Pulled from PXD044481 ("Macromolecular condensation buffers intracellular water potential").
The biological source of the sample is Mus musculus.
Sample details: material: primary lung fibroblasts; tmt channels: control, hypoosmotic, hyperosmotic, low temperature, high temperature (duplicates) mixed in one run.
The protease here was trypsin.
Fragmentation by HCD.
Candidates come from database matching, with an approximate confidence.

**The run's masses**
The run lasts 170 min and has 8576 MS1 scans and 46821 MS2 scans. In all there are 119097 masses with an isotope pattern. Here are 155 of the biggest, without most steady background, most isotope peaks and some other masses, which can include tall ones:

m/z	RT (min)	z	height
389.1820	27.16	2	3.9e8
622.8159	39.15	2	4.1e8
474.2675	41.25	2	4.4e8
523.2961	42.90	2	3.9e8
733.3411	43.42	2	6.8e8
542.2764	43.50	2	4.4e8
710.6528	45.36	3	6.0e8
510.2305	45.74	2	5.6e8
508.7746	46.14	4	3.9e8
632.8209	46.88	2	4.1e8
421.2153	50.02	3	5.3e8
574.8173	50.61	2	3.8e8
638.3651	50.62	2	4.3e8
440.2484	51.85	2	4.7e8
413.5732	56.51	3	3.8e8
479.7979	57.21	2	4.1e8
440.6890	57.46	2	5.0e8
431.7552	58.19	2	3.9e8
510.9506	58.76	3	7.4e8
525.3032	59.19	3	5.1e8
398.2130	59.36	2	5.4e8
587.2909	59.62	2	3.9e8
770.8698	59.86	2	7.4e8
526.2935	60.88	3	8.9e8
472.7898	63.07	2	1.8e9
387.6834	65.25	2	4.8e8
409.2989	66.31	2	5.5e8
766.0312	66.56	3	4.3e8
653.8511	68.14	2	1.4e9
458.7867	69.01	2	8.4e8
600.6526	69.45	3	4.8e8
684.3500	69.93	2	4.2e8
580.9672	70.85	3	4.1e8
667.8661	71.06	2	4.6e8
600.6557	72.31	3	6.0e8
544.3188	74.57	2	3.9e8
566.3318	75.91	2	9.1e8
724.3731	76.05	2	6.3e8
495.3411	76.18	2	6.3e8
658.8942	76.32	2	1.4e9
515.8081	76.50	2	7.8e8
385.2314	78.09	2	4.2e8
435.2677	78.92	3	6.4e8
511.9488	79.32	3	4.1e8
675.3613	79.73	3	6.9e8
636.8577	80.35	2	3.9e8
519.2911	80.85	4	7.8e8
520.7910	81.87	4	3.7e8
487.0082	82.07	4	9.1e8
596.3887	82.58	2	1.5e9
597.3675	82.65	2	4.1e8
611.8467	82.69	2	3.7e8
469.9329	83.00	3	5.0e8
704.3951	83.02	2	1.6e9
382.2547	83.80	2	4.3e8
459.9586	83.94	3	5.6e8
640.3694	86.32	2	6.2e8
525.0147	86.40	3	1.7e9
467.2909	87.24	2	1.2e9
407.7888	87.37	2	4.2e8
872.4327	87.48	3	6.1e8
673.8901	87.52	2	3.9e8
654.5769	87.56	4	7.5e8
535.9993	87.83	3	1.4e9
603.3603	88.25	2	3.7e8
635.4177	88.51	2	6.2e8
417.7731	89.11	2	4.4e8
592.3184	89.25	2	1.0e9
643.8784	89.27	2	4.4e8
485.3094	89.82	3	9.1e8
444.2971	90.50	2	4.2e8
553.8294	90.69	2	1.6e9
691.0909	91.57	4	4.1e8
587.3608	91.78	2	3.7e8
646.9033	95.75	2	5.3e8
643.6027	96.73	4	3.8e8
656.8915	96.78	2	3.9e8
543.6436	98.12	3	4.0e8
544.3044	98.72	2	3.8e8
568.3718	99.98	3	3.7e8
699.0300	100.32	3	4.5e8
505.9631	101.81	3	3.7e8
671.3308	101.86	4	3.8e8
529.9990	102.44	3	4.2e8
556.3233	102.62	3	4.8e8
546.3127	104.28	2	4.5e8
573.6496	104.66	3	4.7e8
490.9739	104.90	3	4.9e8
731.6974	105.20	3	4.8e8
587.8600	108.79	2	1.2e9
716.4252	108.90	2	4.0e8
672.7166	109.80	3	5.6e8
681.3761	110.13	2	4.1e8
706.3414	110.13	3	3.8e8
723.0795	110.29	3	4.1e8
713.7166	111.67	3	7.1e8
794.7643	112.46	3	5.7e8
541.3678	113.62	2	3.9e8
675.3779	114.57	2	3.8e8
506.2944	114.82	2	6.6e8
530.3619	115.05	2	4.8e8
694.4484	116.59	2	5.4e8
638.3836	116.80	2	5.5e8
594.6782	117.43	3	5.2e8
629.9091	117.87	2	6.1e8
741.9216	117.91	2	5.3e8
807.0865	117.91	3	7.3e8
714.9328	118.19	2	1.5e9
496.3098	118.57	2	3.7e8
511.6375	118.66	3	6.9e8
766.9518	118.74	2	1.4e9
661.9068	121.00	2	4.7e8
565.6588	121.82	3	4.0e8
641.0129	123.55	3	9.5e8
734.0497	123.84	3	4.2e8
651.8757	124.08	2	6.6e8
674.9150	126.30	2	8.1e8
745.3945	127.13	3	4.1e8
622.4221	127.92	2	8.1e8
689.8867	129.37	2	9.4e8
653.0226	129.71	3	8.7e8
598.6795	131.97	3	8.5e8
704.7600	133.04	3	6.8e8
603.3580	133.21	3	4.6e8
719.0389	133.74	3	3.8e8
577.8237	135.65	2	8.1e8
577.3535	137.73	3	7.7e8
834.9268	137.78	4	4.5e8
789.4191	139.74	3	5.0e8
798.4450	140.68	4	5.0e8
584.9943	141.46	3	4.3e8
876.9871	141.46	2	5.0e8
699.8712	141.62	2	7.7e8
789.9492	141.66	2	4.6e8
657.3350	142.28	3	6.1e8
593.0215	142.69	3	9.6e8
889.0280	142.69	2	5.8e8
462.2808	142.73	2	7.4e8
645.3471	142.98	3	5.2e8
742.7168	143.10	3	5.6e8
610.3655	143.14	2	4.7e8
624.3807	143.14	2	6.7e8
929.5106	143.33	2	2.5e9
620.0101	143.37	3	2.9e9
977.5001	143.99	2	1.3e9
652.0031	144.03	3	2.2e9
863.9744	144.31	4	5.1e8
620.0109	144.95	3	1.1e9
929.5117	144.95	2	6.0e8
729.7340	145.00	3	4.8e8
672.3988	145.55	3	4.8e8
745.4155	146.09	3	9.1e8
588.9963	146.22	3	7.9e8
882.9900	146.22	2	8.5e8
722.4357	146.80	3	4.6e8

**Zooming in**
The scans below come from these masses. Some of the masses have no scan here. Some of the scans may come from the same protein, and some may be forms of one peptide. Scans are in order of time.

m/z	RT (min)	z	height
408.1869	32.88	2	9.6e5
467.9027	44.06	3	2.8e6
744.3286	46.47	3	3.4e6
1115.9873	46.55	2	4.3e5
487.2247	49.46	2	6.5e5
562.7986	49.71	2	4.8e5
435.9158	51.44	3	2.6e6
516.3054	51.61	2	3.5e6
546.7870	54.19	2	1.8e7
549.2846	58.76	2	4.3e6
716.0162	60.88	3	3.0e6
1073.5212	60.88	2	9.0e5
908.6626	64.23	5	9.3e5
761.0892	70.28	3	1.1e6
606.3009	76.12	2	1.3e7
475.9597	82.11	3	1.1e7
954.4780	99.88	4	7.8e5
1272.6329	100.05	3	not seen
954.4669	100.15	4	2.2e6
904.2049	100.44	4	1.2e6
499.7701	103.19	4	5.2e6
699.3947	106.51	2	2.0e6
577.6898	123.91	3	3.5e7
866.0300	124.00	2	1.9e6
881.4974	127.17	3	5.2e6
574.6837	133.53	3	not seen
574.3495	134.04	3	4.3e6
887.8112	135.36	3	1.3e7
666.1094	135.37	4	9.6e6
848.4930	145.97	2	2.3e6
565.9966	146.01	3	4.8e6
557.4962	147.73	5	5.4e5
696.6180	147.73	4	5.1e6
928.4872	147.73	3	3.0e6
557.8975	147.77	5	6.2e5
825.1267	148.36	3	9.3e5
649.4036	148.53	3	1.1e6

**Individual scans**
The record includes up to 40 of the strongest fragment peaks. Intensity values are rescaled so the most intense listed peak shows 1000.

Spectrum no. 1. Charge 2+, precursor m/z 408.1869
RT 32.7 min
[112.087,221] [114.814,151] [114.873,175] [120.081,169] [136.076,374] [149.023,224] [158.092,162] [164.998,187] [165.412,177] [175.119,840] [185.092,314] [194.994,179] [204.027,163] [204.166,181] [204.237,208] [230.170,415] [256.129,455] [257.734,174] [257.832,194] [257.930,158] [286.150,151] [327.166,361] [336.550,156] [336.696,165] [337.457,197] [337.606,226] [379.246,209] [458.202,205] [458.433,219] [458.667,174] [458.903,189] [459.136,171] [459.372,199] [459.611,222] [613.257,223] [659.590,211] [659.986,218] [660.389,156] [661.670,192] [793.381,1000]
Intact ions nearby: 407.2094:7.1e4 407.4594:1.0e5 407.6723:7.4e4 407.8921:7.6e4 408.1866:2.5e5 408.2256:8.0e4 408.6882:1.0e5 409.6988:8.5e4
Assignments: nothing assigned
Shortlist: no reliable match

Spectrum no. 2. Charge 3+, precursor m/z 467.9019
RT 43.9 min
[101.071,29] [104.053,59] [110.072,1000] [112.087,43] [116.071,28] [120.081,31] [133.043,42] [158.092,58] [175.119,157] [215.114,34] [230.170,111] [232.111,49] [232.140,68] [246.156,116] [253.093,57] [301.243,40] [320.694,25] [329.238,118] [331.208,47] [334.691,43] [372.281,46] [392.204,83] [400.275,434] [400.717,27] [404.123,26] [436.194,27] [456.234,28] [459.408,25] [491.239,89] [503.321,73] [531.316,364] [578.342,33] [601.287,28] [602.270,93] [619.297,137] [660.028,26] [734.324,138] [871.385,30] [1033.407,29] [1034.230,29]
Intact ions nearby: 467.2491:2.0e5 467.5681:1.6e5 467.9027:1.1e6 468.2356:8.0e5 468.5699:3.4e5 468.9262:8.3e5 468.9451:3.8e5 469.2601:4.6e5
Assignments: 175.119: y1 +R, 232.140: y2 +G, 331.208: y3 +V, 491.239: y4 +C[+57.0215], 619.297: y5 +Q, 734.324: y6 +D, 871.385: y7 +H, 436.194: y7++, 329.238: b1 +[+229.1629]-V, 400.275: b2 +A, 531.316: b3 +M, 334.691: b4++ +H, 392.204: b5++ +D, 456.234: b6++ +Q, 158.092: y1-NH3, 215.114: y2-NH3, 602.270: y5-NH3, 301.243: a1, 372.281: a2, 503.321: a3, 253.093: internal HD, 404.123: internal DQC[+57.0215], 101.071: immonium Q, 104.053: immonium M, 110.072: immonium H, 112.087: immonium R-NH3, 133.043: immonium C(cam), 230.170: intact tag
Shortlist:
#1 [+229.1629]-VAMHDQC[+57.0215]VGR 99%

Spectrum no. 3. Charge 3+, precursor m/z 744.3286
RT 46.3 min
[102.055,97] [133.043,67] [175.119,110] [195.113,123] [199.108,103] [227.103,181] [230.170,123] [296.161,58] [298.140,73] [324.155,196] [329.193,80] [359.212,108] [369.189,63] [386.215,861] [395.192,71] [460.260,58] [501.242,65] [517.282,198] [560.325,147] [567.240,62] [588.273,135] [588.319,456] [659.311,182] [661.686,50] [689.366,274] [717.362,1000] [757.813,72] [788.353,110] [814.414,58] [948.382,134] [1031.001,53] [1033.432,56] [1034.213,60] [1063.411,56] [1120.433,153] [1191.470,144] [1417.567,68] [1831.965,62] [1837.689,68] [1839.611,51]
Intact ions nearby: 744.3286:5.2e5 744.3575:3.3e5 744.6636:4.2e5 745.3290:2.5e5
Assignments: 175.119: y1 +R, 329.193: y3 +PG, 386.215: y4 +G, 501.242: y5 +D, 588.273: y6 +S, 659.311: y7 +A, 788.353: y8 +E, 948.382: y9 +C[+57.0215], 1063.411: y10 +D, 1120.433: y11 +G, 1191.470: y12 +A, 1417.567: y14 +PE, 757.813: y15++ +P, 359.212: b1 +[+229.1629]-E, 460.260: b2 +T, 517.282: b3 +G, 588.319: b4 +A, 717.362: b5 +E, 814.414: b6 +P, 369.189: y4-NH3, 560.325: a4, 689.366: a5, 195.113: internal PP, 199.108: internal EP-CO, 227.103: internal EP, 298.140: internal AEP, 324.155: internal EPP, 395.192: internal AEPP, 567.240: internal PPEAGD, 102.055: immonium E, 133.043: immonium C(cam), 230.170: intact tag
Shortlist:
#1 [+229.1629]-ETGAEPPEAGDC[+57.0215]EASDGPGR 99%

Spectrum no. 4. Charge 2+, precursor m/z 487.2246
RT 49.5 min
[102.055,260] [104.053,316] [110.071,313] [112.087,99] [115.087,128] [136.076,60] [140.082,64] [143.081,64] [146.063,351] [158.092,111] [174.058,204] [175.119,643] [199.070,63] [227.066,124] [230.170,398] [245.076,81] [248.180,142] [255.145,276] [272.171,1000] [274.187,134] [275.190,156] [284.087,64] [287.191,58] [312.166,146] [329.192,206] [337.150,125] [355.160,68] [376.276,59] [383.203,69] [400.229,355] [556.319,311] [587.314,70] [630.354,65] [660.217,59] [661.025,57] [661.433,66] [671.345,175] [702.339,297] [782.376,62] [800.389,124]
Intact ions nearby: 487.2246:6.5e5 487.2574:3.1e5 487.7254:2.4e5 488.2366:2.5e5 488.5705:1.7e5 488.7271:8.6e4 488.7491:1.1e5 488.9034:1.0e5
Assignments: 175.119: y1 +R, 272.171: y2 +P, 329.192: y3 +G, 400.229: y4 +A, 556.319: y6 +GV, 671.345: y7 +D, 800.389: y8 +E, 174.058: b1 +[+42.0106]-M, 158.092: y1-NH3, 255.145: y2-NH3, 312.166: y3-NH3, 383.203: y4-NH3, 782.376: y8-H2O, 146.063: a1, 227.066: internal ED-H2O, 245.076: internal ED, 102.055: immonium E, 104.053: immonium M, 112.087: immonium R-NH3
Shortlist:
#1 [+42.0106]-MEDGVAGPR 99%

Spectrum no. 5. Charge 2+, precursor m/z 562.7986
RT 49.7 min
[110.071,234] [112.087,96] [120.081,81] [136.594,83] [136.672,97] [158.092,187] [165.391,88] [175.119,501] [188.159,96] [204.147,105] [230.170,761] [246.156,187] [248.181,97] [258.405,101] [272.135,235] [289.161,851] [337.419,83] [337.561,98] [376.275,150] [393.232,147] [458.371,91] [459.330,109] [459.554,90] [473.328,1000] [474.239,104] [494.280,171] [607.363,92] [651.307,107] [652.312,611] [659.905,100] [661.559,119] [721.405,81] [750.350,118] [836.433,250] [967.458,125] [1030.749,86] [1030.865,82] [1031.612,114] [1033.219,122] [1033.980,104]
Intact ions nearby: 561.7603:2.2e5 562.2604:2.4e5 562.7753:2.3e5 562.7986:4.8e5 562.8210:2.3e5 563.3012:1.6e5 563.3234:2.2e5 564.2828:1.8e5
Assignments: 175.119: y1 +R, 289.161: y2 +N, 393.232: b1 +[+229.1629]-Y, 494.280: b2 +T, 607.363: b3 +L, 721.405: b4 +N, 836.433: b5 +D, 158.092: y1-NH3, 272.135: y2-NH3, 112.087: immonium R-NH3, 230.170: intact tag
Shortlist:
#1 [+229.1629]-YTLNDNR 99%

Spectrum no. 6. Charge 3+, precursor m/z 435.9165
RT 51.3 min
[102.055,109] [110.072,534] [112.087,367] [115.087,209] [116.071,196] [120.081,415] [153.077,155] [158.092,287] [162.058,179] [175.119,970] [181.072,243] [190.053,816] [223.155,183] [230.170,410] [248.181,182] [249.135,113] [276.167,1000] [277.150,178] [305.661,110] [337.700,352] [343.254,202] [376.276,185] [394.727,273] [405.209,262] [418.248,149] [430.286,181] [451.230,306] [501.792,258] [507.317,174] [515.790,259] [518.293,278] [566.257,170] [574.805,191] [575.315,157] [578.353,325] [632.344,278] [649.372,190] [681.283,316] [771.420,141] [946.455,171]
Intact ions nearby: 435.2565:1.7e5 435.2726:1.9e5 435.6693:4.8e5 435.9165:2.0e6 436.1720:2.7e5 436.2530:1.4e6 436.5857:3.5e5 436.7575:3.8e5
Assignments: 175.119: y1 +R, 276.167: y2 +T, 405.209: y3 +E, 518.293: y4 +L, 337.700: y5++ +R, 343.254: b1 +[+229.1629]-L, 430.286: b2 +S, 632.344: b4 +SD, 394.727: b5++ +R, 515.790: b7++ +LE, 158.092: y1-NH3, 946.455: y8-NH3, 771.420: b5-NH3, 102.055: immonium E, 112.087: immonium R-NH3, 230.170: intact tag
Shortlist:
#1 [+229.1629]-LSSDRLETR 99%

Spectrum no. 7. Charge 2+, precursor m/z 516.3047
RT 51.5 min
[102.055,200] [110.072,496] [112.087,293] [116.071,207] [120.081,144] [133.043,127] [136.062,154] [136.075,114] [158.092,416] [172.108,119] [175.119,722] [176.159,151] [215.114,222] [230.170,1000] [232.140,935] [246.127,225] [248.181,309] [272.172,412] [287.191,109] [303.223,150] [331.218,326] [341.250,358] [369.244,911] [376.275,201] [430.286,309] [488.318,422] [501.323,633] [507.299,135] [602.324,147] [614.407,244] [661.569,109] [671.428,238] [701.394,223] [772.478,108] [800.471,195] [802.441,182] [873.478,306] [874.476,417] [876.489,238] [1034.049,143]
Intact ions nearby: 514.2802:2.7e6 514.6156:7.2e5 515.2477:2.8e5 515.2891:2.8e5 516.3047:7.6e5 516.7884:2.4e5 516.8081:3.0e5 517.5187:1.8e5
Assignments: 175.119: y1 +R, 232.140: y2 +G, 602.324: y6, 701.394: y7 +V, 331.218: b1 +[+229.1629]-T, 430.286: b2 +V, 501.323: b3 +A, 614.407: b4 +I, 671.428: b5 +G, 800.471: b6 +E, 158.092: y1-NH3, 215.114: y2-NH3, 303.223: a1, 772.478: a6, 507.299: precursor-H2O++, 102.055: immonium E, 112.087: immonium R-NH3, 230.170: intact tag
Shortlist:
#1 [+229.1629]-TVAIGEGR 99%

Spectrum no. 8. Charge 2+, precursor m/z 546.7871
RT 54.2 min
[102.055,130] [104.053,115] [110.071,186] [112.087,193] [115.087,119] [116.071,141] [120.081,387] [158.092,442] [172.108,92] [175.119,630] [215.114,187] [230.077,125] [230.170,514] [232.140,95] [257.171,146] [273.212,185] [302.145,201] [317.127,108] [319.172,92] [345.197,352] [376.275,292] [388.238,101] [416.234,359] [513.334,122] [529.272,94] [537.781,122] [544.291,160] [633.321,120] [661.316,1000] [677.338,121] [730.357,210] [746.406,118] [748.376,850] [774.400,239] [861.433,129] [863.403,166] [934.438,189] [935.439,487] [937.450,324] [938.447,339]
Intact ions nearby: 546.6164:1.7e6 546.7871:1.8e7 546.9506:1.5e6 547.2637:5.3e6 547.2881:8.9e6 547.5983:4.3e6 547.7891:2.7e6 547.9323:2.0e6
Assignments: 175.119: y1 +R, 232.140: y2 +G, 319.172: y3 +S, 677.338: y6 +MNL, 748.376: y7 +A, 345.197: b1 +[+229.1629]-D, 416.234: b2 +A, 661.316: b4 +MN, 774.400: b5 +L, 861.433: b6 +S, 158.092: y1-NH3, 215.114: y2-NH3, 302.145: y3-NH3, 388.238: a2, 633.321: a4, 746.406: a5, 537.781: precursor-H2O++, 317.127: internal AMN, 104.053: immonium M, 112.087: immonium R-NH3, 230.170: intact tag
Shortlist:
#1 [+229.1629]-DAMNLSGR 99%

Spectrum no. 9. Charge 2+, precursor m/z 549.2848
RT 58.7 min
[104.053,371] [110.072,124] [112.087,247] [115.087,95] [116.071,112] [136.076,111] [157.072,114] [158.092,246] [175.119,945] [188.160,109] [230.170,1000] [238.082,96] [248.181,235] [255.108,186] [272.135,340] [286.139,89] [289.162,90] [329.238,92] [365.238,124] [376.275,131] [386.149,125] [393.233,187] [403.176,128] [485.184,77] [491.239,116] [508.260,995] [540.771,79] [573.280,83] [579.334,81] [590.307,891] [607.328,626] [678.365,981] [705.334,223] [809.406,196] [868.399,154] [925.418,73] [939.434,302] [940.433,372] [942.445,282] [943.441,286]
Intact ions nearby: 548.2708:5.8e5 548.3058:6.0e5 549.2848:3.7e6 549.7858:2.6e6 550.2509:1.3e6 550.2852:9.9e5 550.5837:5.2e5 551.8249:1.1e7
Assignments: 175.119: y1 +R, 289.162: y2 +N, 491.239: y4 +AM, 590.307: y5 +V, 705.334: y6 +D, 393.233: b1 +[+229.1629]-Y, 508.260: b2 +D, 607.328: b3 +V, 678.365: b4 +A, 809.406: b5 +M, 158.092: y1-NH3, 272.135: y2-NH3, 403.176: y3-NH3, 573.280: y5-NH3, 365.238: a1, 579.334: a3, 540.771: precursor-NH3++, 286.139: internal DVA, 104.053: immonium M, 112.087: immonium R-NH3, 136.076: immonium Y, 230.170: intact tag
Shortlist:
#1 [+229.1629]-YDVAMNR 99%

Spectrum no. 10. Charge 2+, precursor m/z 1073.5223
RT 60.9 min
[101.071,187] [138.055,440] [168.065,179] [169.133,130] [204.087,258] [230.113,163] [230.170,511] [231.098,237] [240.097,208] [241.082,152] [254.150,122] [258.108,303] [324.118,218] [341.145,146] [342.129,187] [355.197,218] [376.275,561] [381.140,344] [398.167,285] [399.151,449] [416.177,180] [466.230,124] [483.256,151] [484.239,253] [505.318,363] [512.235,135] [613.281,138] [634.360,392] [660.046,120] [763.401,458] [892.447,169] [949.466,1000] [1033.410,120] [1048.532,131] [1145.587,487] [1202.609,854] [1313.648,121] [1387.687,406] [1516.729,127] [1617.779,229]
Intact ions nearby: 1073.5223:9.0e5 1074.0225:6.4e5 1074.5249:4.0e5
Assignments: 376.275: y1 +K[+229.1629], 505.318: y2 +E, 634.360: y3 +E, 763.401: y4 +E, 892.447: y5 +E, 949.466: y6 +G, 1048.532: y7 +V, 1145.587: y8 +P, 1202.609: y9 +G, 1387.687: y11 +GQ, 1516.729: y12 +E, 1617.779: y13 +T, 258.108: b2 +QE, 416.177: b4 +TG, 1313.648: y10-NH3, 240.097: b2-H2O, 241.082: b2-NH3, 341.145: b3-H2O, 342.129: b3-NH3, 398.167: b4-H2O, 399.151: b4-NH3, 512.235: b5-NH3, 613.281: b6-NH3, 101.071: a1, 230.113: a2, 231.098: internal ET, 254.150: internal GPV, 230.170: intact tag
Shortlist:
#1 QETGITEGQGPVGEEEEK[+229.1629] 99%

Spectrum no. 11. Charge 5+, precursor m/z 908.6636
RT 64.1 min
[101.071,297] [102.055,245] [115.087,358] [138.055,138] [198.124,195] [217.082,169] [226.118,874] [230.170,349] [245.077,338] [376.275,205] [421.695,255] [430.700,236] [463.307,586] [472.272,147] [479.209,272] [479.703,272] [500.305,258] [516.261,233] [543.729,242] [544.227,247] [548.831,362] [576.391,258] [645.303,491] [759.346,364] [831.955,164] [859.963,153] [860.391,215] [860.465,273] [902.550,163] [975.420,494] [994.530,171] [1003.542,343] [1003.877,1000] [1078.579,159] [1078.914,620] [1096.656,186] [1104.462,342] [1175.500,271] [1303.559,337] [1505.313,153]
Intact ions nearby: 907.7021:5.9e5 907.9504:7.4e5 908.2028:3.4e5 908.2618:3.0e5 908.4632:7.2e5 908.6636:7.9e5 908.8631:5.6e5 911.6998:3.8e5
Assignments: 376.275: y1 +K[+229.1629], 463.307: y2 +S, 576.391: y3 +L, 902.550: y6 +PTQ, 500.305: y7++ +P, 1096.656: y8 +P, 548.831: y8++, 1003.542: y24+++, 1078.579: y26+++ +PQ, 516.261: b4, 645.303: b5 +E, 759.346: b6 +N, 860.391: b7 +T, 975.420: b8 +D, 1104.462: b9 +E, 1175.500: b10 +A, 1303.559: b11 +Q, 198.124: internal QP-CO, 217.082: internal TD, 226.118: internal QP, 245.077: internal DE, 101.071: immonium Q, 102.055: immonium E, 230.170: intact tag, 1003.877: y24+++ isotope, 1078.914: y26+++ isotope
Shortlist:
#1 [+229.1629]-DGGGENTDEAQPQPQSQSPSSNK[+229.1629]RPSNSTPPPTQLSK[+229.1629] picked at isotope +3 80%

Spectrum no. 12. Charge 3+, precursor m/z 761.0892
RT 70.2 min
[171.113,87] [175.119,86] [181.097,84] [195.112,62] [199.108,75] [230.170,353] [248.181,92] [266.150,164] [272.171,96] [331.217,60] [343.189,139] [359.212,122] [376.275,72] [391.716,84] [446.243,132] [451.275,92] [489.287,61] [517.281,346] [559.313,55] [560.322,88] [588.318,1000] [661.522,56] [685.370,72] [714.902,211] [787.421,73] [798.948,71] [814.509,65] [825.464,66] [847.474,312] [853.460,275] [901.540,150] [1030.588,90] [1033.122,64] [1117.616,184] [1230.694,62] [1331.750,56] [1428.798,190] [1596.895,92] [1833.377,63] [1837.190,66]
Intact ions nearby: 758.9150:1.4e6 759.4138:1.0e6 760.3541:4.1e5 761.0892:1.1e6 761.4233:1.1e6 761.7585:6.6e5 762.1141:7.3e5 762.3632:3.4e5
Assignments: 175.119: y1 +R, 272.171: y2 +P, 814.509: y6, 901.540: y7 +S, 451.275: y7++, 1030.588: y8 +E, 1117.616: y9 +S, 559.313: y9++, 1230.694: y10 +L, 1331.750: y11 +T, 1428.798: y12 +P, 714.902: y12++, 1596.895: y14 +PA, 798.948: y14++, 847.474: y15++ +P, 359.212: b1 +[+229.1629]-E, 446.243: b2 +S, 517.281: b3 +A, 588.318: b4 +A, 685.370: b5 +P, 853.460: b7 +PA, 331.217: a1, 489.287: a3, 560.322: a4, 825.464: a7, 171.113: internal PT-CO, 181.097: internal PT-H2O, 195.112: internal PP, 199.108: internal PT, 266.150: internal APP, 230.170: intact tag
Shortlist:
#1 [+229.1629]-ESAAPPAPTLSESGAGK[+229.1629]PR 99%

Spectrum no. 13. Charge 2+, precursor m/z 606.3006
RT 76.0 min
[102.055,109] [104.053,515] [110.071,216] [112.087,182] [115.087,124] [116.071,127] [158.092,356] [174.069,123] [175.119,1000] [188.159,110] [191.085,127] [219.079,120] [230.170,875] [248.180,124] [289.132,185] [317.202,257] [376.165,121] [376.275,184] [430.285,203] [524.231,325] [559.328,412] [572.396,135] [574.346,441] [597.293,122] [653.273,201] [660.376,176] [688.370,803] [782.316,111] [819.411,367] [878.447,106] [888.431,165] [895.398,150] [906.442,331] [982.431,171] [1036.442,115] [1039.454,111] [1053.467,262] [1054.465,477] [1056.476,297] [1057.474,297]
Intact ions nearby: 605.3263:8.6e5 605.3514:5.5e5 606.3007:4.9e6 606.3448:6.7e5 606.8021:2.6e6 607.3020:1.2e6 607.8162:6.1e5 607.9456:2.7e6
Assignments: 175.119: y1 +R, 524.231: y4 +MSM, 653.273: y5 +E, 782.316: y6 +E, 895.398: y7 +L, 317.202: b1 +[+229.1629]-S, 430.285: b2 +L, 559.328: b3 +E, 688.370: b4 +E, 819.411: b5 +M, 906.442: b6 +S, 158.092: y1-NH3, 289.132: y2-NH3, 376.165: y3-NH3, 888.431: b6-H2O, 660.376: a4, 878.447: a6, 597.293: precursor-H2O++, 191.085: internal MS-CO, 219.079: internal MS, 102.055: immonium E, 104.053: immonium M, 112.087: immonium R-NH3, 230.170: intact tag
Shortlist:
#1 [+229.1629]-SLEEMSMR 99%

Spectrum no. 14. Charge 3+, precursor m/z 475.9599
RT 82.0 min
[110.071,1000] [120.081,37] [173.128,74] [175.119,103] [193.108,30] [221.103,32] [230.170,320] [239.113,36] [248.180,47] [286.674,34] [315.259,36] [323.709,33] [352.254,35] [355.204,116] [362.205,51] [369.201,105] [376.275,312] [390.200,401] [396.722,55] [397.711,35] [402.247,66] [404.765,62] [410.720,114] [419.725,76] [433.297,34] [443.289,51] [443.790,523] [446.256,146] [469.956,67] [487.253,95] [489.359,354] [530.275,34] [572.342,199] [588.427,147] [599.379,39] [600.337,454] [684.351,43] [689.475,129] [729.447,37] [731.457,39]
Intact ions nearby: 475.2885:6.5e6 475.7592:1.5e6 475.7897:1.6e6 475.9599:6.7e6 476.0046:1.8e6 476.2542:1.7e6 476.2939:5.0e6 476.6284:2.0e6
Assignments: 376.275: y1 +K[+229.1629], 489.359: y2 +L, 588.427: y3 +V, 689.475: y4 +T, 390.200: b1 +[+229.1629]-C[+57.0215], 487.253: b2 +P, 600.337: b3 +L, 369.201: b4++ +H, 419.725: b5++ +T, 404.765: y5-H2O++, 410.720: b5-H2O++, 362.205: a1, 572.342: a3, 469.956: precursor-H2O+++, 221.103: internal HT-H2O, 239.113: internal HT, 110.071: immonium H, 230.170: intact tag
Shortlist:
#1 [+229.1629]-C[+57.0215]PLHTVLK[+229.1629] 99%

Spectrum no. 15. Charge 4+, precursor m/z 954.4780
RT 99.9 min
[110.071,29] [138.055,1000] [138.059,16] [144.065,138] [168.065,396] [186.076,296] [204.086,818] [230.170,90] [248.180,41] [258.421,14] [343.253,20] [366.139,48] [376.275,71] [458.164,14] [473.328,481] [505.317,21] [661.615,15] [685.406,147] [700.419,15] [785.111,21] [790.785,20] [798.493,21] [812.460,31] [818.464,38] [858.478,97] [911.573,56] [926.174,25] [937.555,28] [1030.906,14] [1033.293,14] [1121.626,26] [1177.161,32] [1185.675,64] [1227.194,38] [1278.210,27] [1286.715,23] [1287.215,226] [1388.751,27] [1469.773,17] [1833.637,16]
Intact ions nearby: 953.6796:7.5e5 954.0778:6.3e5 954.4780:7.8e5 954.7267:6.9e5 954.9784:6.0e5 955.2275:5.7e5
Assignments: 376.275: y1 +K[+229.1629], 505.317: y2 +E, 343.253: b1 +[+229.1629]-L, 812.460: b11++, 138.055: HexNAc fragment, 144.065: HexNAc fragment, 168.065: HexNAc-2H2O, 186.076: HexNAc-H2O, 204.086: HexNAc, 366.139: HexHexNAc, 790.785: Y0+++, 858.478: Y1+++, 926.174: Y2+++, 1185.675: Y0++, 1287.215: Y1++, 1388.751: Y2++, 1469.773: Y3++, 230.170: intact tag
Shortlist:
#1 [+229.1629]-LINK[+229.1629]FNSSSSSLEEK[+229.1629] carrying about 1445 Da of N-glycan of unsettled composition 90%

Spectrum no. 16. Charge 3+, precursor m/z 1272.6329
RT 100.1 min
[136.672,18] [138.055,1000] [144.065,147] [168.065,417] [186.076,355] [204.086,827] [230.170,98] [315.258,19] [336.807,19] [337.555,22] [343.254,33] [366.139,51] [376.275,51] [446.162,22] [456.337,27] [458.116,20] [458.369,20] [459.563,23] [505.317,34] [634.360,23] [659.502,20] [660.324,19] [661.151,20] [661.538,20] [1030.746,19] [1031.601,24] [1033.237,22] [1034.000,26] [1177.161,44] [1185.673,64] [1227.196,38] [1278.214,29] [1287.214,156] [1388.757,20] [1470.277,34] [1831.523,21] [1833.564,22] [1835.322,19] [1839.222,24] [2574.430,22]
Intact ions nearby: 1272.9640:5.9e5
Assignments: 376.275: y1 +K[+229.1629], 505.317: y2 +E, 634.360: y3 +E, 343.254: b1 +[+229.1629]-L, 456.337: b2 +I, 315.258: a1, 138.055: HexNAc fragment, 144.065: HexNAc fragment, 168.065: HexNAc-2H2O, 186.076: HexNAc-H2O, 204.086: HexNAc, 366.139: HexHexNAc, 1185.673: Y0++, 1287.214: Y1++, 1388.757: Y2++, 230.170: intact tag
Shortlist:
#1 [+229.1629]-LINK[+229.1629]FN[+1444.5339]SSSSSLEEK[+229.1629] picked at isotope +1 90%

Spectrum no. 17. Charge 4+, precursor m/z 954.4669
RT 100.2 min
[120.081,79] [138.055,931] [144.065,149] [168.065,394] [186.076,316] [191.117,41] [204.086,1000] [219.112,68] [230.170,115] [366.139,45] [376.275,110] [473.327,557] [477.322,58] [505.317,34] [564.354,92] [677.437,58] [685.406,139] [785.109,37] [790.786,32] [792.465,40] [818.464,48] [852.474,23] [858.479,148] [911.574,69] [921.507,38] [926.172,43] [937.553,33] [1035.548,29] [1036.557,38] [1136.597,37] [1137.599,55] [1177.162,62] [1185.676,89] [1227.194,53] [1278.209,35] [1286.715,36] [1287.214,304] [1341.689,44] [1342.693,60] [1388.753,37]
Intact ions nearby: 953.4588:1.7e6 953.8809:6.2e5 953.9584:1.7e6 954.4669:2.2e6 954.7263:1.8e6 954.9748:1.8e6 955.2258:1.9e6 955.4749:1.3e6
Assignments: 376.275: y1 +K[+229.1629], 505.317: y2 +E, 921.507: y6, 138.055: HexNAc fragment, 144.065: HexNAc fragment, 168.065: HexNAc-2H2O, 186.076: HexNAc-H2O, 204.086: HexNAc, 366.139: HexHexNAc, 790.786: Y0+++, 858.479: Y1+++, 926.172: Y2+++, 1185.676: Y0++, 1287.214: Y1++, 1388.753: Y2++, 120.081: immonium F, 230.170: intact tag
Shortlist:
#1 [+229.1629]-LINK[+229.1629]FNSSSSSLEEK[+229.1629] plus an N-glycan near 1444 Da; its composition is open 90%

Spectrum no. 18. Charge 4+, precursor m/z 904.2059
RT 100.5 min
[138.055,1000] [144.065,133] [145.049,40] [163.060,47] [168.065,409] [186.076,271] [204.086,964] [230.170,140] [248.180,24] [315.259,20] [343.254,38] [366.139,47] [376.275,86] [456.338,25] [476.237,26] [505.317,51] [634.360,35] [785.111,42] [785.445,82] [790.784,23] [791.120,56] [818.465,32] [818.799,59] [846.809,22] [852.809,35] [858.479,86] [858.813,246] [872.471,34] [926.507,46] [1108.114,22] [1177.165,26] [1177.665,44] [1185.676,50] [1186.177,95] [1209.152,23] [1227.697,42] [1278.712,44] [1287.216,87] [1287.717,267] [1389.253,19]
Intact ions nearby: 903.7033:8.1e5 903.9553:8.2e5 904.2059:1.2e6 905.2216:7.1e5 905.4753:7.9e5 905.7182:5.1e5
Assignments: 376.275: y1 +K[+229.1629], 505.317: y2 +E, 634.360: y3 +E, 343.254: b1 +[+229.1629]-L, 456.338: b2 +I, 315.259: a1, 138.055: HexNAc fragment, 144.065: HexNAc fragment, 168.065: HexNAc-2H2O, 186.076: HexNAc-H2O, 204.086: HexNAc, 366.139: HexHexNAc, 790.784: Y0+++, 858.479: Y1+++, 1185.676: Y0++, 1287.216: Y1++, 230.170: intact tag, 791.120: Y0+++ isotope, 858.813: Y1+++ isotope, 1186.177: Y0++ isotope
Shortlist:
#1 [+229.1629]-LINK[+229.1629]FNSSSSSLEEK[+229.1629] plus an N-glycan near 1241 Da; its composition is open, taking the precursor as the M+2 isotope peak 90%

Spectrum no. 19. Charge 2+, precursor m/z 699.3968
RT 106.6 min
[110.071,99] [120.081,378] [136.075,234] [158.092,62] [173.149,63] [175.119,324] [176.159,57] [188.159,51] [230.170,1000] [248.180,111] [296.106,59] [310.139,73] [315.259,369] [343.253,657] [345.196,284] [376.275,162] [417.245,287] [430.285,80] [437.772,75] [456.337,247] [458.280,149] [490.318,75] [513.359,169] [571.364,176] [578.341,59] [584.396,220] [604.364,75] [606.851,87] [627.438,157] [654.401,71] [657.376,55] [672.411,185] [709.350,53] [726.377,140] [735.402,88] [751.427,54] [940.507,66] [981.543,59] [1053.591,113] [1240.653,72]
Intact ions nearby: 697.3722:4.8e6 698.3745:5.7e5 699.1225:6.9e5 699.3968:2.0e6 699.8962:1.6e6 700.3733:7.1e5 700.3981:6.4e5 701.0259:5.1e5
Assignments: 175.119: y1 +R, 417.245: y3 +LE, 726.377: y6 +PPD, 940.507: y8 +LT, 1053.591: y9 +I, 345.196: b1 +[+229.1629]-D, 458.280: b2 +I, 571.364: b3 +L, 672.411: b4 +T, 981.543: b7 +PPD, 158.092: y1-NH3, 709.350: y6-NH3, 654.401: b4-H2O, 430.285: a2, 310.139: internal PPD, 230.170: intact tag
Shortlist:
#1 [+229.1629]-DILTPPDLER 99%

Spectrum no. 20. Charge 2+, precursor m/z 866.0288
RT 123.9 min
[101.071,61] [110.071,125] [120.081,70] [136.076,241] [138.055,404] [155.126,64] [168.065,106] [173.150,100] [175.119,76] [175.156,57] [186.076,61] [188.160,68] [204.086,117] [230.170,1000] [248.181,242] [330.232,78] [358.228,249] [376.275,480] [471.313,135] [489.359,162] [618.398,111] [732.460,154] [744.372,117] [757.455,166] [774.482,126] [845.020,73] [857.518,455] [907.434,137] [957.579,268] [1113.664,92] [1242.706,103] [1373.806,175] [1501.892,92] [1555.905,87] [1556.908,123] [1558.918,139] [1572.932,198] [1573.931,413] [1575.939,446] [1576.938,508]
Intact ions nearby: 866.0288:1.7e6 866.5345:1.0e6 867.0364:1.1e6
Assignments: 376.275: y1 +K[+229.1629], 489.359: y2 +L, 618.398: y3 +E, 957.579: y6 +PIE, 358.228: b1 +[+229.1629]-Q, 471.313: b2 +L, 774.482: b4 +FR, 1113.664: b7 +PIE, 1242.706: b8 +E, 757.455: b4-NH3, 330.232: a1, 857.518: precursor-NH3++, 101.071: immonium Q, 120.081: immonium F, 230.170: intact tag
Shortlist:
#1 [+229.1629]-QLFRPIEELK[+229.1629] 99%

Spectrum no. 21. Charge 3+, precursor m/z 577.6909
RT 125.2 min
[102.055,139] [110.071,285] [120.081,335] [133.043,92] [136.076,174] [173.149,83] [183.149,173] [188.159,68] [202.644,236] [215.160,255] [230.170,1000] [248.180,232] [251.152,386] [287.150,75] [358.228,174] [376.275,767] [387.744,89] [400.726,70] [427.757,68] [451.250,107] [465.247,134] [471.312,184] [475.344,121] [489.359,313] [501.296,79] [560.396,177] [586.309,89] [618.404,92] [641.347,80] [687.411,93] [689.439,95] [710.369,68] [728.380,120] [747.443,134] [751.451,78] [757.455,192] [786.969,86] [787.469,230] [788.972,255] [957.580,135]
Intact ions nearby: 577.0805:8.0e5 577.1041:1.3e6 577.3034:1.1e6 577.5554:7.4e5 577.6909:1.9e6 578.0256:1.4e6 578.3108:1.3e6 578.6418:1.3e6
Same neutral mass as scan 20, in a different charge state. Recurring here: that scan's b1, b2, y1, y2, y3 and y6.
Assignments: 376.275: y1 +K[+229.1629], 489.359: y2 +L, 618.404: y3 +E, 747.443: y4 +E, 957.580: y6 +PI, 358.228: b1 +[+229.1629]-Q, 471.312: b2 +L, 387.744: b4++ +FR, 757.455: b4-NH3, 427.757: b5-NH3++, 102.055: immonium E, 120.081: immonium F, 230.170: intact tag
Shortlist:
#1 [+229.1629]-QLFRPIEELK[+229.1629] 99%

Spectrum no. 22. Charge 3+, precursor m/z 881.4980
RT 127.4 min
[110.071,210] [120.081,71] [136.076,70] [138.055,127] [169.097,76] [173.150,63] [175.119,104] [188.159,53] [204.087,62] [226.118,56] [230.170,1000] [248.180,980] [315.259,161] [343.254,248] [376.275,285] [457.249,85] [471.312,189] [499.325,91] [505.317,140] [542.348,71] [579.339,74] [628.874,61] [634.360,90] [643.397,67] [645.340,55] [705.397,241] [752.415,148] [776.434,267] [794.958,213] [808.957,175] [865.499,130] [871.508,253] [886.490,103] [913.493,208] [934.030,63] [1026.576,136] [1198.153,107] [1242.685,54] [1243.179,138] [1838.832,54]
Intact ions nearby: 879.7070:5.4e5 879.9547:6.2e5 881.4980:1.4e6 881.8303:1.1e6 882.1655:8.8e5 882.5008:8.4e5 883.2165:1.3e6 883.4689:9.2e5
Assignments: nothing assigned
Shortlist: no reliable match

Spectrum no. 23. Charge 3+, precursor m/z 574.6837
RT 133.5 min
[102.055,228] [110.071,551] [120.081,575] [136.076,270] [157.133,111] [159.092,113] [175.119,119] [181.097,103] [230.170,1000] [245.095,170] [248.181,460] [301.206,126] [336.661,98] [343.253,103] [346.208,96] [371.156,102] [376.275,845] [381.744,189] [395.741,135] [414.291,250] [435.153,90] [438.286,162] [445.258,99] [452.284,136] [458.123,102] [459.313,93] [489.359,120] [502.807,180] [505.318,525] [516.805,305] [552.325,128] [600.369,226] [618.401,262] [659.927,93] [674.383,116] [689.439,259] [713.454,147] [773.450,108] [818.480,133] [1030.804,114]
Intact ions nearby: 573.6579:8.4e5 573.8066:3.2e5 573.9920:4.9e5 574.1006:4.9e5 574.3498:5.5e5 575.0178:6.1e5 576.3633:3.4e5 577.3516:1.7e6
Assignments: 376.275: y1 +K[+229.1629], 505.318: y2 +E, 618.401: y3 +L, 689.439: y4 +A, 818.480: y5 +E, 346.208: b4++, 395.741: b5++ +V, 452.284: b6++ +L, 516.805: b7++ +E, 552.325: b8++ +A, 674.383: b4-NH3, 773.450: b5-NH3, 102.055: immonium E, 120.081: immonium F, 230.170: intact tag
Shortlist:
#1 [+229.1629]-RFGTVLEALEK[+229.1629] picked at isotope +1 99%

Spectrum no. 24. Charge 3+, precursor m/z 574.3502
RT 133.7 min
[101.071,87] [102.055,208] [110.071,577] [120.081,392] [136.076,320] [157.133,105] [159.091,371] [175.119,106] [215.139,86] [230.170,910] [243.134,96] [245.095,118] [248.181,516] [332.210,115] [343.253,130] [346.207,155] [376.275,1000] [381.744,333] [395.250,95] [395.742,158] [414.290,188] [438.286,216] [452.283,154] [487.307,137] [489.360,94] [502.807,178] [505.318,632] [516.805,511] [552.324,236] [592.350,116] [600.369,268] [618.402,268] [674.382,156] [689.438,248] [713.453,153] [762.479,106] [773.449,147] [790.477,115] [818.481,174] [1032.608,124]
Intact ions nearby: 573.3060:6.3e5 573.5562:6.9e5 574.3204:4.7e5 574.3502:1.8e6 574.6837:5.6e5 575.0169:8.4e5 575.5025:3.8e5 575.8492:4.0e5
Assignments: 376.275: y1 +K[+229.1629], 505.318: y2 +E, 618.402: y3 +L, 689.438: y4 +A, 818.481: y5 +E, 346.207: b4++, 790.477: b5 +V, 395.742: b5++, 452.283: b6++ +L, 1032.608: b7 +E, 516.805: b7++, 552.324: b8++ +A, 487.307: y2-H2O, 674.382: b4-NH3, 773.449: b5-NH3, 762.479: a5, 215.139: internal LE-CO, 243.134: internal LE, 102.055: immonium E, 120.081: immonium F, 230.170: intact tag
Shortlist:
#1 [+229.1629]-RFGTVLEALEK[+229.1629] 99%

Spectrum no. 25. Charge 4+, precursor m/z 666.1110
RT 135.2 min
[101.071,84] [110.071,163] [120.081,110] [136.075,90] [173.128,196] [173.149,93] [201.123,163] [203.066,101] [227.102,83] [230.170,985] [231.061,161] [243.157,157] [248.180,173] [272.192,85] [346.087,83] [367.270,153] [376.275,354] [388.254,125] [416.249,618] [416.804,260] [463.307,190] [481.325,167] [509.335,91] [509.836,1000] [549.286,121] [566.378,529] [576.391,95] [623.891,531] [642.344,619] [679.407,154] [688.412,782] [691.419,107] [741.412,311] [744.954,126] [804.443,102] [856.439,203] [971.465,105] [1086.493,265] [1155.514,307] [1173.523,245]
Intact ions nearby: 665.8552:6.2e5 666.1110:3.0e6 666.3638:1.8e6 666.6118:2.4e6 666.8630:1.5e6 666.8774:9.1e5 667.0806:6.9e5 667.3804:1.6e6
Assignments: 376.275: y1 +K[+229.1629], 367.270: y2++ +K[+229.1629], 416.804: y3++ +V, 481.325: y4++ +E, 509.836: y5++ +G, 566.378: y6++ +L, 623.891: y7++ +D, 688.412: y8++ +E, 744.954: y9++ +I, 416.249: b1 +[+229.1629]-W, 642.344: b3 +PE, 741.412: b4 +V, 856.439: b5 +D, 971.465: b6 +D, 1086.493: b7 +D, 1173.523: b8 +S, 679.407: y8-H2O++, 1155.514: b8-H2O, 388.254: a1, 173.128: internal SI-CO, 201.123: internal SI, 203.066: internal DS, 227.102: internal PE, 231.061: internal DD, 346.087: internal DDD, 230.170: intact tag
Shortlist:
#1 [+229.1629]-WPEVDDDSIEDLGEVK[+229.1629]K[+229.1629] 99%

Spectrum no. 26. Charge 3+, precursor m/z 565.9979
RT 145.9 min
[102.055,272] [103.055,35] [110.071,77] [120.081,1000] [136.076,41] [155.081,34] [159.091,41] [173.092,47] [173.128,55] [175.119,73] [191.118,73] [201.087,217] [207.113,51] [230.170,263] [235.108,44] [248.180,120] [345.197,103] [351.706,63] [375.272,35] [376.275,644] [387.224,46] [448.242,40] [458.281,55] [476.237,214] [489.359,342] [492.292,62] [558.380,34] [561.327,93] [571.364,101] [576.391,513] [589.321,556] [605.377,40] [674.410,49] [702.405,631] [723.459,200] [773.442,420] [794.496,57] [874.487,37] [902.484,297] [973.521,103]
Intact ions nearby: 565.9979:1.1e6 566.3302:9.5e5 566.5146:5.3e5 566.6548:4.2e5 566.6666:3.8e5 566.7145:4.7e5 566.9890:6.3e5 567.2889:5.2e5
Assignments: 376.275: y1 +K[+229.1629], 489.359: y2 +L, 576.391: y3 +S, 723.459: y4 +F, 794.496: y5 +A, 345.197: b1 +[+229.1629]-D, 476.237: b2 +M, 589.321: b3 +L, 702.405: b4 +L, 773.442: b5 +A, 902.484: b6 +E, 973.521: b7 +A, 558.380: y3-H2O, 448.242: a2, 561.327: a3, 674.410: a4, 874.487: a6, 173.092: internal AE-CO, 201.087: internal AE, 207.113: internal FS-CO, 235.108: internal FS, 102.055: immonium E, 120.081: immonium F, 230.170: intact tag
Shortlist:
#1 [+229.1629]-DMLLAEAFSLK[+229.1629] 99%

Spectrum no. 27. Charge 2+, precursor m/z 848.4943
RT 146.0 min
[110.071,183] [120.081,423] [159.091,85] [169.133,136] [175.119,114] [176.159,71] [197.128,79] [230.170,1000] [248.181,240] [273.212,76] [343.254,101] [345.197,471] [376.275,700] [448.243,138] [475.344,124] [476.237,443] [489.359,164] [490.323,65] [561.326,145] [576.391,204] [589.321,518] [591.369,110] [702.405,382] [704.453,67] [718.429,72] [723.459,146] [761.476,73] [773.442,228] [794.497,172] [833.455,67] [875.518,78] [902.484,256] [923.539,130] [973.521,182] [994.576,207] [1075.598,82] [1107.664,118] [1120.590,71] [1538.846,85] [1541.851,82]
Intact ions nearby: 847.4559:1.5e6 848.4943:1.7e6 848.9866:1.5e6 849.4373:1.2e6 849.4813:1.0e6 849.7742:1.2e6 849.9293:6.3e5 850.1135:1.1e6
Same neutral mass as scan 26, in a different charge state and at about the same time. Shared peaks include scan 26's b5, b6, b7, y1, y2, y3, y4 and y5.
Assignments: 376.275: y1 +K[+229.1629], 489.359: y2 +L, 576.391: y3 +S, 723.459: y4 +F, 794.497: y5 +A, 923.539: y6 +E, 994.576: y7 +A, 1107.664: y8 +L, 345.197: b1 +[+229.1629]-D, 476.237: b2 +M, 589.321: b3 +L, 702.405: b4 +L, 773.442: b5 +A, 902.484: b6 +E, 973.521: b7 +A, 1120.590: b8 +F, 448.243: a2, 561.326: a3, 120.081: immonium F, 230.170: intact tag
Shortlist:
#1 [+229.1629]-DMLLAEAFSLK[+229.1629] 99%

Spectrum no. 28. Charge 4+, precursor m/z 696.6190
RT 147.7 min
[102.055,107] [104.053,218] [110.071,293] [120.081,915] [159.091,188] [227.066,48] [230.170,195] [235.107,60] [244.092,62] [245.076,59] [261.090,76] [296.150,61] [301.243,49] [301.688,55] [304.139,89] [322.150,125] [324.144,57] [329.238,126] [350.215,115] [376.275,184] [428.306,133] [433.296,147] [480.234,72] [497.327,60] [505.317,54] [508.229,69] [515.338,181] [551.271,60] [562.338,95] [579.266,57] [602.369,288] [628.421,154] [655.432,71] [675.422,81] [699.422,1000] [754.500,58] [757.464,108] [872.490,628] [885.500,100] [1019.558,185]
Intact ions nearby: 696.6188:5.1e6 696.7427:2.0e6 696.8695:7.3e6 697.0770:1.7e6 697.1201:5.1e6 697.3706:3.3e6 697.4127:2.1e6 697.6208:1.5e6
Assignments: 376.275: y1 +K[+229.1629], 505.317: y2 +E, 602.369: y3 +P, 301.688: y3++, 699.422: y4 +P, 350.215: y4++, 885.500: y5 +W, 329.238: b1 +[+229.1629]-V, 428.306: b2 +V, 515.338: b3 +S, 628.421: b4 +L, 757.464: b5 +E, 872.490: b6 +D, 1019.558: b7 +F, 497.327: b3-H2O, 301.243: a1, 227.066: internal ED-H2O, 244.092: internal EN, 245.076: internal ED, 261.090: internal ME, 296.150: internal HW-CO, 304.139: internal PSH-H2O, 322.150: internal PSH, 324.144: internal HW, 508.229: internal PSHW, 102.055: immonium E, 104.053: immonium M, 110.071: immonium H, 120.081: immonium F, 159.091: immonium W, 230.170: intact tag
Shortlist:
#1 [+229.1629]-VVSLEDFMENLAPSHWPPEK[+229.1629] 99%
Probable co-eluting peptide: [+229.1629]-AQILVADTWSVLEGK[+229.1629]/3 at m/z 696.74, with 433.296: y2, 562.338: y3, 655.432: b4, 675.422: y4, 754.500: b5

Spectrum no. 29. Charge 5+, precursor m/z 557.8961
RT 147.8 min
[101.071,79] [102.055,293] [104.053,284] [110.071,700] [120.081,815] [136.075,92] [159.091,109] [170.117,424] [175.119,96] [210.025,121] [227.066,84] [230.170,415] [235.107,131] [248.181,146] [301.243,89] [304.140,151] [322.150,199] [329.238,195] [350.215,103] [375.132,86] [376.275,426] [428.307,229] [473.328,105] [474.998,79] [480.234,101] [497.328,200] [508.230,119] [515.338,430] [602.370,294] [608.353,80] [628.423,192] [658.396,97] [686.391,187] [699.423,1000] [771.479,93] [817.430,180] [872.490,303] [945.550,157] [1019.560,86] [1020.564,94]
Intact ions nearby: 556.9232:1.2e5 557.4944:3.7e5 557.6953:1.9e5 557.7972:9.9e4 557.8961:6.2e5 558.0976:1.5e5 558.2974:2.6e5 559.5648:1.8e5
Assignments: 376.275: y1 +K[+229.1629], 602.370: y3 +PE, 699.423: y4 +P, 350.215: y4++, 817.430: y12++, 329.238: b1 +[+229.1629]-V, 428.307: b2 +V, 515.338: b3 +S, 628.423: b4 +L, 872.490: b6 +ED, 1019.560: b7 +F, 497.328: b3-H2O, 301.243: a1, 304.140: internal PSH-H2O, 322.150: internal PSH, 375.132: internal MEN, 508.230: internal PSHW, 102.055: immonium E, 104.053: immonium M, 110.071: immonium H, 120.081: immonium F, 159.091: immonium W, 230.170: intact tag, 1020.564: b7 isotope
Shortlist:
#1 [+229.1629]-VVSLEDFMENLAPSHWPPEK[+229.1629] picked at isotope +2 99%

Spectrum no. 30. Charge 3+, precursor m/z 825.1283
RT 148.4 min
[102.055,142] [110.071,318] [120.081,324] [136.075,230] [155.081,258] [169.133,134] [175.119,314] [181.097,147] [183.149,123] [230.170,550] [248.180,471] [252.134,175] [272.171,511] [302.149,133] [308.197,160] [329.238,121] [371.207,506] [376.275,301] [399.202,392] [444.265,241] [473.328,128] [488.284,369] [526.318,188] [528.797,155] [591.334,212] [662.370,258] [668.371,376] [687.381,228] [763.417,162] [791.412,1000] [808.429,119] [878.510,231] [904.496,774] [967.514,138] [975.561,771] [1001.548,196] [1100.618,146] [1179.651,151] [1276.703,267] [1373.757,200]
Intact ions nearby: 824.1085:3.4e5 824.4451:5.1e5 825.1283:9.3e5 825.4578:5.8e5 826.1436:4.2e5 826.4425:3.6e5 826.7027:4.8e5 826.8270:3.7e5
Assignments: 175.119: y1 +R, 272.171: y2 +P, 668.371: y6, 878.510: y8 +PI, 975.561: y9 +P, 488.284: y9++, 1179.651: y11 +GF, 1276.703: y12 +P, 1373.757: y13 +P, 687.381: y13++, 329.238: b1 +[+229.1629]-V, 444.265: b2 +D, 591.334: b3 +F, 662.370: b4 +A, 791.412: b5 +E, 904.496: b6 +L, 1001.548: b7 +P, 1100.618: b8 +V, 763.417: a5, 155.081: internal PG, 252.134: internal PPG, 302.149: internal PGF, 308.197: internal PPI, 399.202: internal PPGF, 102.055: immonium E, 120.081: immonium F, 230.170: intact tag
Shortlist:
#1 [+229.1629]-VDFAELPVPPGFPPIPGLEPR 99%

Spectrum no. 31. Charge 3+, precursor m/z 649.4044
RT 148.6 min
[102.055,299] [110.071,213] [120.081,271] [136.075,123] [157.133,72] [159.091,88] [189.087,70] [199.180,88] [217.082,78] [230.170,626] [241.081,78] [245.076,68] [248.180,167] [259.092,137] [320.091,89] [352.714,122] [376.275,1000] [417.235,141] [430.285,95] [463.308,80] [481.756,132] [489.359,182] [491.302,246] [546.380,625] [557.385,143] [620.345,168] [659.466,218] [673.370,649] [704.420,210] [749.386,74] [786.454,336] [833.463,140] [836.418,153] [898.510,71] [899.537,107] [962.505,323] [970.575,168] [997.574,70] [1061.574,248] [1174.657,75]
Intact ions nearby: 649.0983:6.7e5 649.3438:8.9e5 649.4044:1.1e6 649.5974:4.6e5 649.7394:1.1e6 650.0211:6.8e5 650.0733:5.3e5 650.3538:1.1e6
Assignments: 376.275: y1 +K[+229.1629], 489.359: y2 +L, 546.380: y3 +G, 659.466: y4 +L, 557.385: b3 +[+229.1629]-LTL, 704.420: b4 +M[+15.9949], 833.463: b5 +E, 962.505: b6 +E, 1061.574: b7 +V, 1174.657: b8 +L, 898.510: b6-CH4SO, 997.574: b7-CH4SO, 102.055: immonium E, 230.170: intact tag
Shortlist:
#1 [+229.1629]-LTLM[+15.9949]EEVLLLGLK[+229.1629] 99%

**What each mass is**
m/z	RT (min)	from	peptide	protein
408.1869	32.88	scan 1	unknown	-
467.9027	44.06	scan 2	[+229.1629]-VAMHDQC[+57.0215]VGR	Kank1
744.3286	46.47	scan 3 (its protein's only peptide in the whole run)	[+229.1629]-ETGAEPPEAGDC[+57.0215]EASDGPGR	Fam8a1 (rests on one peptide)
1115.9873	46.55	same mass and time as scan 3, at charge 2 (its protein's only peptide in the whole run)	[+229.1629]-ETGAEPPEAGDC[+57.0215]EASDGPGR	Fam8a1 (rests on one peptide)
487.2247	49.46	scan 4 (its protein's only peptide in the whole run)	[+42.0106]-MEDGVAGPR	Rcan1 (rests on one peptide)
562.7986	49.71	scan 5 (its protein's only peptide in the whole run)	[+229.1629]-YTLNDNR	Plxnb1 (rests on one peptide)
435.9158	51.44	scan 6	[+229.1629]-LSSDRLETR	Myo18a
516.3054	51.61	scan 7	[+229.1629]-TVAIGEGR	Kank1
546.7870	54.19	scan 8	[+229.1629]-DAMNLSGR	Wnk1
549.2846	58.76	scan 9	[+229.1629]-YDVAMNR	Golph3l
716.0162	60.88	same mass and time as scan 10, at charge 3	QETGITEGQGPVGEEEEK[+229.1629]	Denr
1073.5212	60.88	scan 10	QETGITEGQGPVGEEEEK[+229.1629]	Denr
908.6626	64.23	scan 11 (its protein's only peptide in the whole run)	[+229.1629]-DGGGENTDEAQPQPQSQSPSSNK[+229.1629]RPSNSTPPPTQLSK[+229.1629] picked at isotope +3 (uncertain)	Ppp2r5d, if the peptide is right (rests on one peptide)
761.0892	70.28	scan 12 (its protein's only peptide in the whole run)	[+229.1629]-ESAAPPAPTLSESGAGK[+229.1629]PR	Upf3a (rests on one peptide)
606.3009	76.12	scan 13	[+229.1629]-SLEEMSMR	Myo18a
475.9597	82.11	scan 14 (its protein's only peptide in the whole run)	[+229.1629]-C[+57.0215]PLHTVLK[+229.1629]	Pfkfb1 (or a close relative) (rests on one peptide)
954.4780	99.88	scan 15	[+229.1629]-LINK[+229.1629]FNSSSSSLEEK[+229.1629] carrying about 1445 Da of N-glycan of unsettled composition	Sil1
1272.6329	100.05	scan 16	[+229.1629]-LINK[+229.1629]FN[+1444.5339]SSSSSLEEK[+229.1629] picked at isotope +1	Sil1
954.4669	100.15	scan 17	[+229.1629]-LINK[+229.1629]FNSSSSSLEEK[+229.1629] carrying about 1444 Da of N-glycan of unsettled composition	Sil1
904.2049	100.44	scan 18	[+229.1629]-LINK[+229.1629]FNSSSSSLEEK[+229.1629] carrying about 1241 Da of N-glycan of unsettled composition, taking the precursor as the M+2 isotope peak	Sil1
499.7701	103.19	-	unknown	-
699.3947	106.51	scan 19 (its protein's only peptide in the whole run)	[+229.1629]-DILTPPDLER	Pyroxd2 (rests on one peptide)
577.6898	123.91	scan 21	[+229.1629]-QLFRPIEELK[+229.1629]	Sil1
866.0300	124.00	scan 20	[+229.1629]-QLFRPIEELK[+229.1629]	Sil1
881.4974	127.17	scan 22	unknown	-
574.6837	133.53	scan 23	[+229.1629]-RFGTVLEALEK[+229.1629] picked at isotope +1	Cc2d1b
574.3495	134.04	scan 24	[+229.1629]-RFGTVLEALEK[+229.1629]	Cc2d1b
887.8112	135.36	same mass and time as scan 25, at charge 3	[+229.1629]-WPEVDDDSIEDLGEVK[+229.1629]K[+229.1629]	Denr
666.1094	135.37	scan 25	[+229.1629]-WPEVDDDSIEDLGEVK[+229.1629]K[+229.1629]	Denr
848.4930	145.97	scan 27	[+229.1629]-DMLLAEAFSLK[+229.1629]	Myo18a
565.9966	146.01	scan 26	[+229.1629]-DMLLAEAFSLK[+229.1629]	Myo18a
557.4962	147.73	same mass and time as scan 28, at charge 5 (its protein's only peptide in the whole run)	[+229.1629]-VVSLEDFMENLAPSHWPPEK[+229.1629]	Pofut1 (rests on one peptide)
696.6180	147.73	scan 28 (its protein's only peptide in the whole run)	[+229.1629]-VVSLEDFMENLAPSHWPPEK[+229.1629]	Pofut1 (rests on one peptide)
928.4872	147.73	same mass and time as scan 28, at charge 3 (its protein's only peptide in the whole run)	[+229.1629]-VVSLEDFMENLAPSHWPPEK[+229.1629]	Pofut1 (rests on one peptide)
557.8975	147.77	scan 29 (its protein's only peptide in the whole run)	[+229.1629]-VVSLEDFMENLAPSHWPPEK[+229.1629] picked at isotope +2	Pofut1 (rests on one peptide)
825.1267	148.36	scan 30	[+229.1629]-VDFAELPVPPGFPPIPGLEPR	Cc2d1b
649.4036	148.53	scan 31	[+229.1629]-LTLM[+15.9949]EEVLLLGLK[+229.1629]	Golph3l (or a close relative)

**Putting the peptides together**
- Scans 2 and 7: 2 peptides of KN motif and ankyrin repeat domains 1 (Kank1, E9Q238). These scans cover residues 580-589 and 721-728 of its 1360 residues.
- Scans 6, 13, 26 and 27: 3 peptides of Unconventional myosin-XVIIIa (Myo18a, Q9JMH9). These scans cover residues 35-42, 1278-1286 and 1485-1495 of its 2050 residues.
- Scans 9 and 31: 2 peptides of Golgi phosphoprotein 3-like (Golph3l, Q8R088). These scans cover residues 46-58 and 247-253 of its 285 residues. 1 of the peptides could also come from a close relative.
- Scans 10 and 25: 2 peptides of Density-regulated protein (Denr, Q9CQJ6). These scans cover residues 76-93 and 182-198 of its 198 residues.
- Scans 15, 16, 17, 18, 20 and 21: 2 peptides of Nucleotide exchange factor SIL1 (Sil1, Q9EPK6). These scans cover residues 163-172 and 192-206 of its 465 residues.
- Scans 23, 24 and 30: 2 peptides of Coiled-coil and C2 domain-containing protein 1B (Cc2d1b, Q8BRN9). These scans cover residues 312-322 and 432-452 of its 848 residues.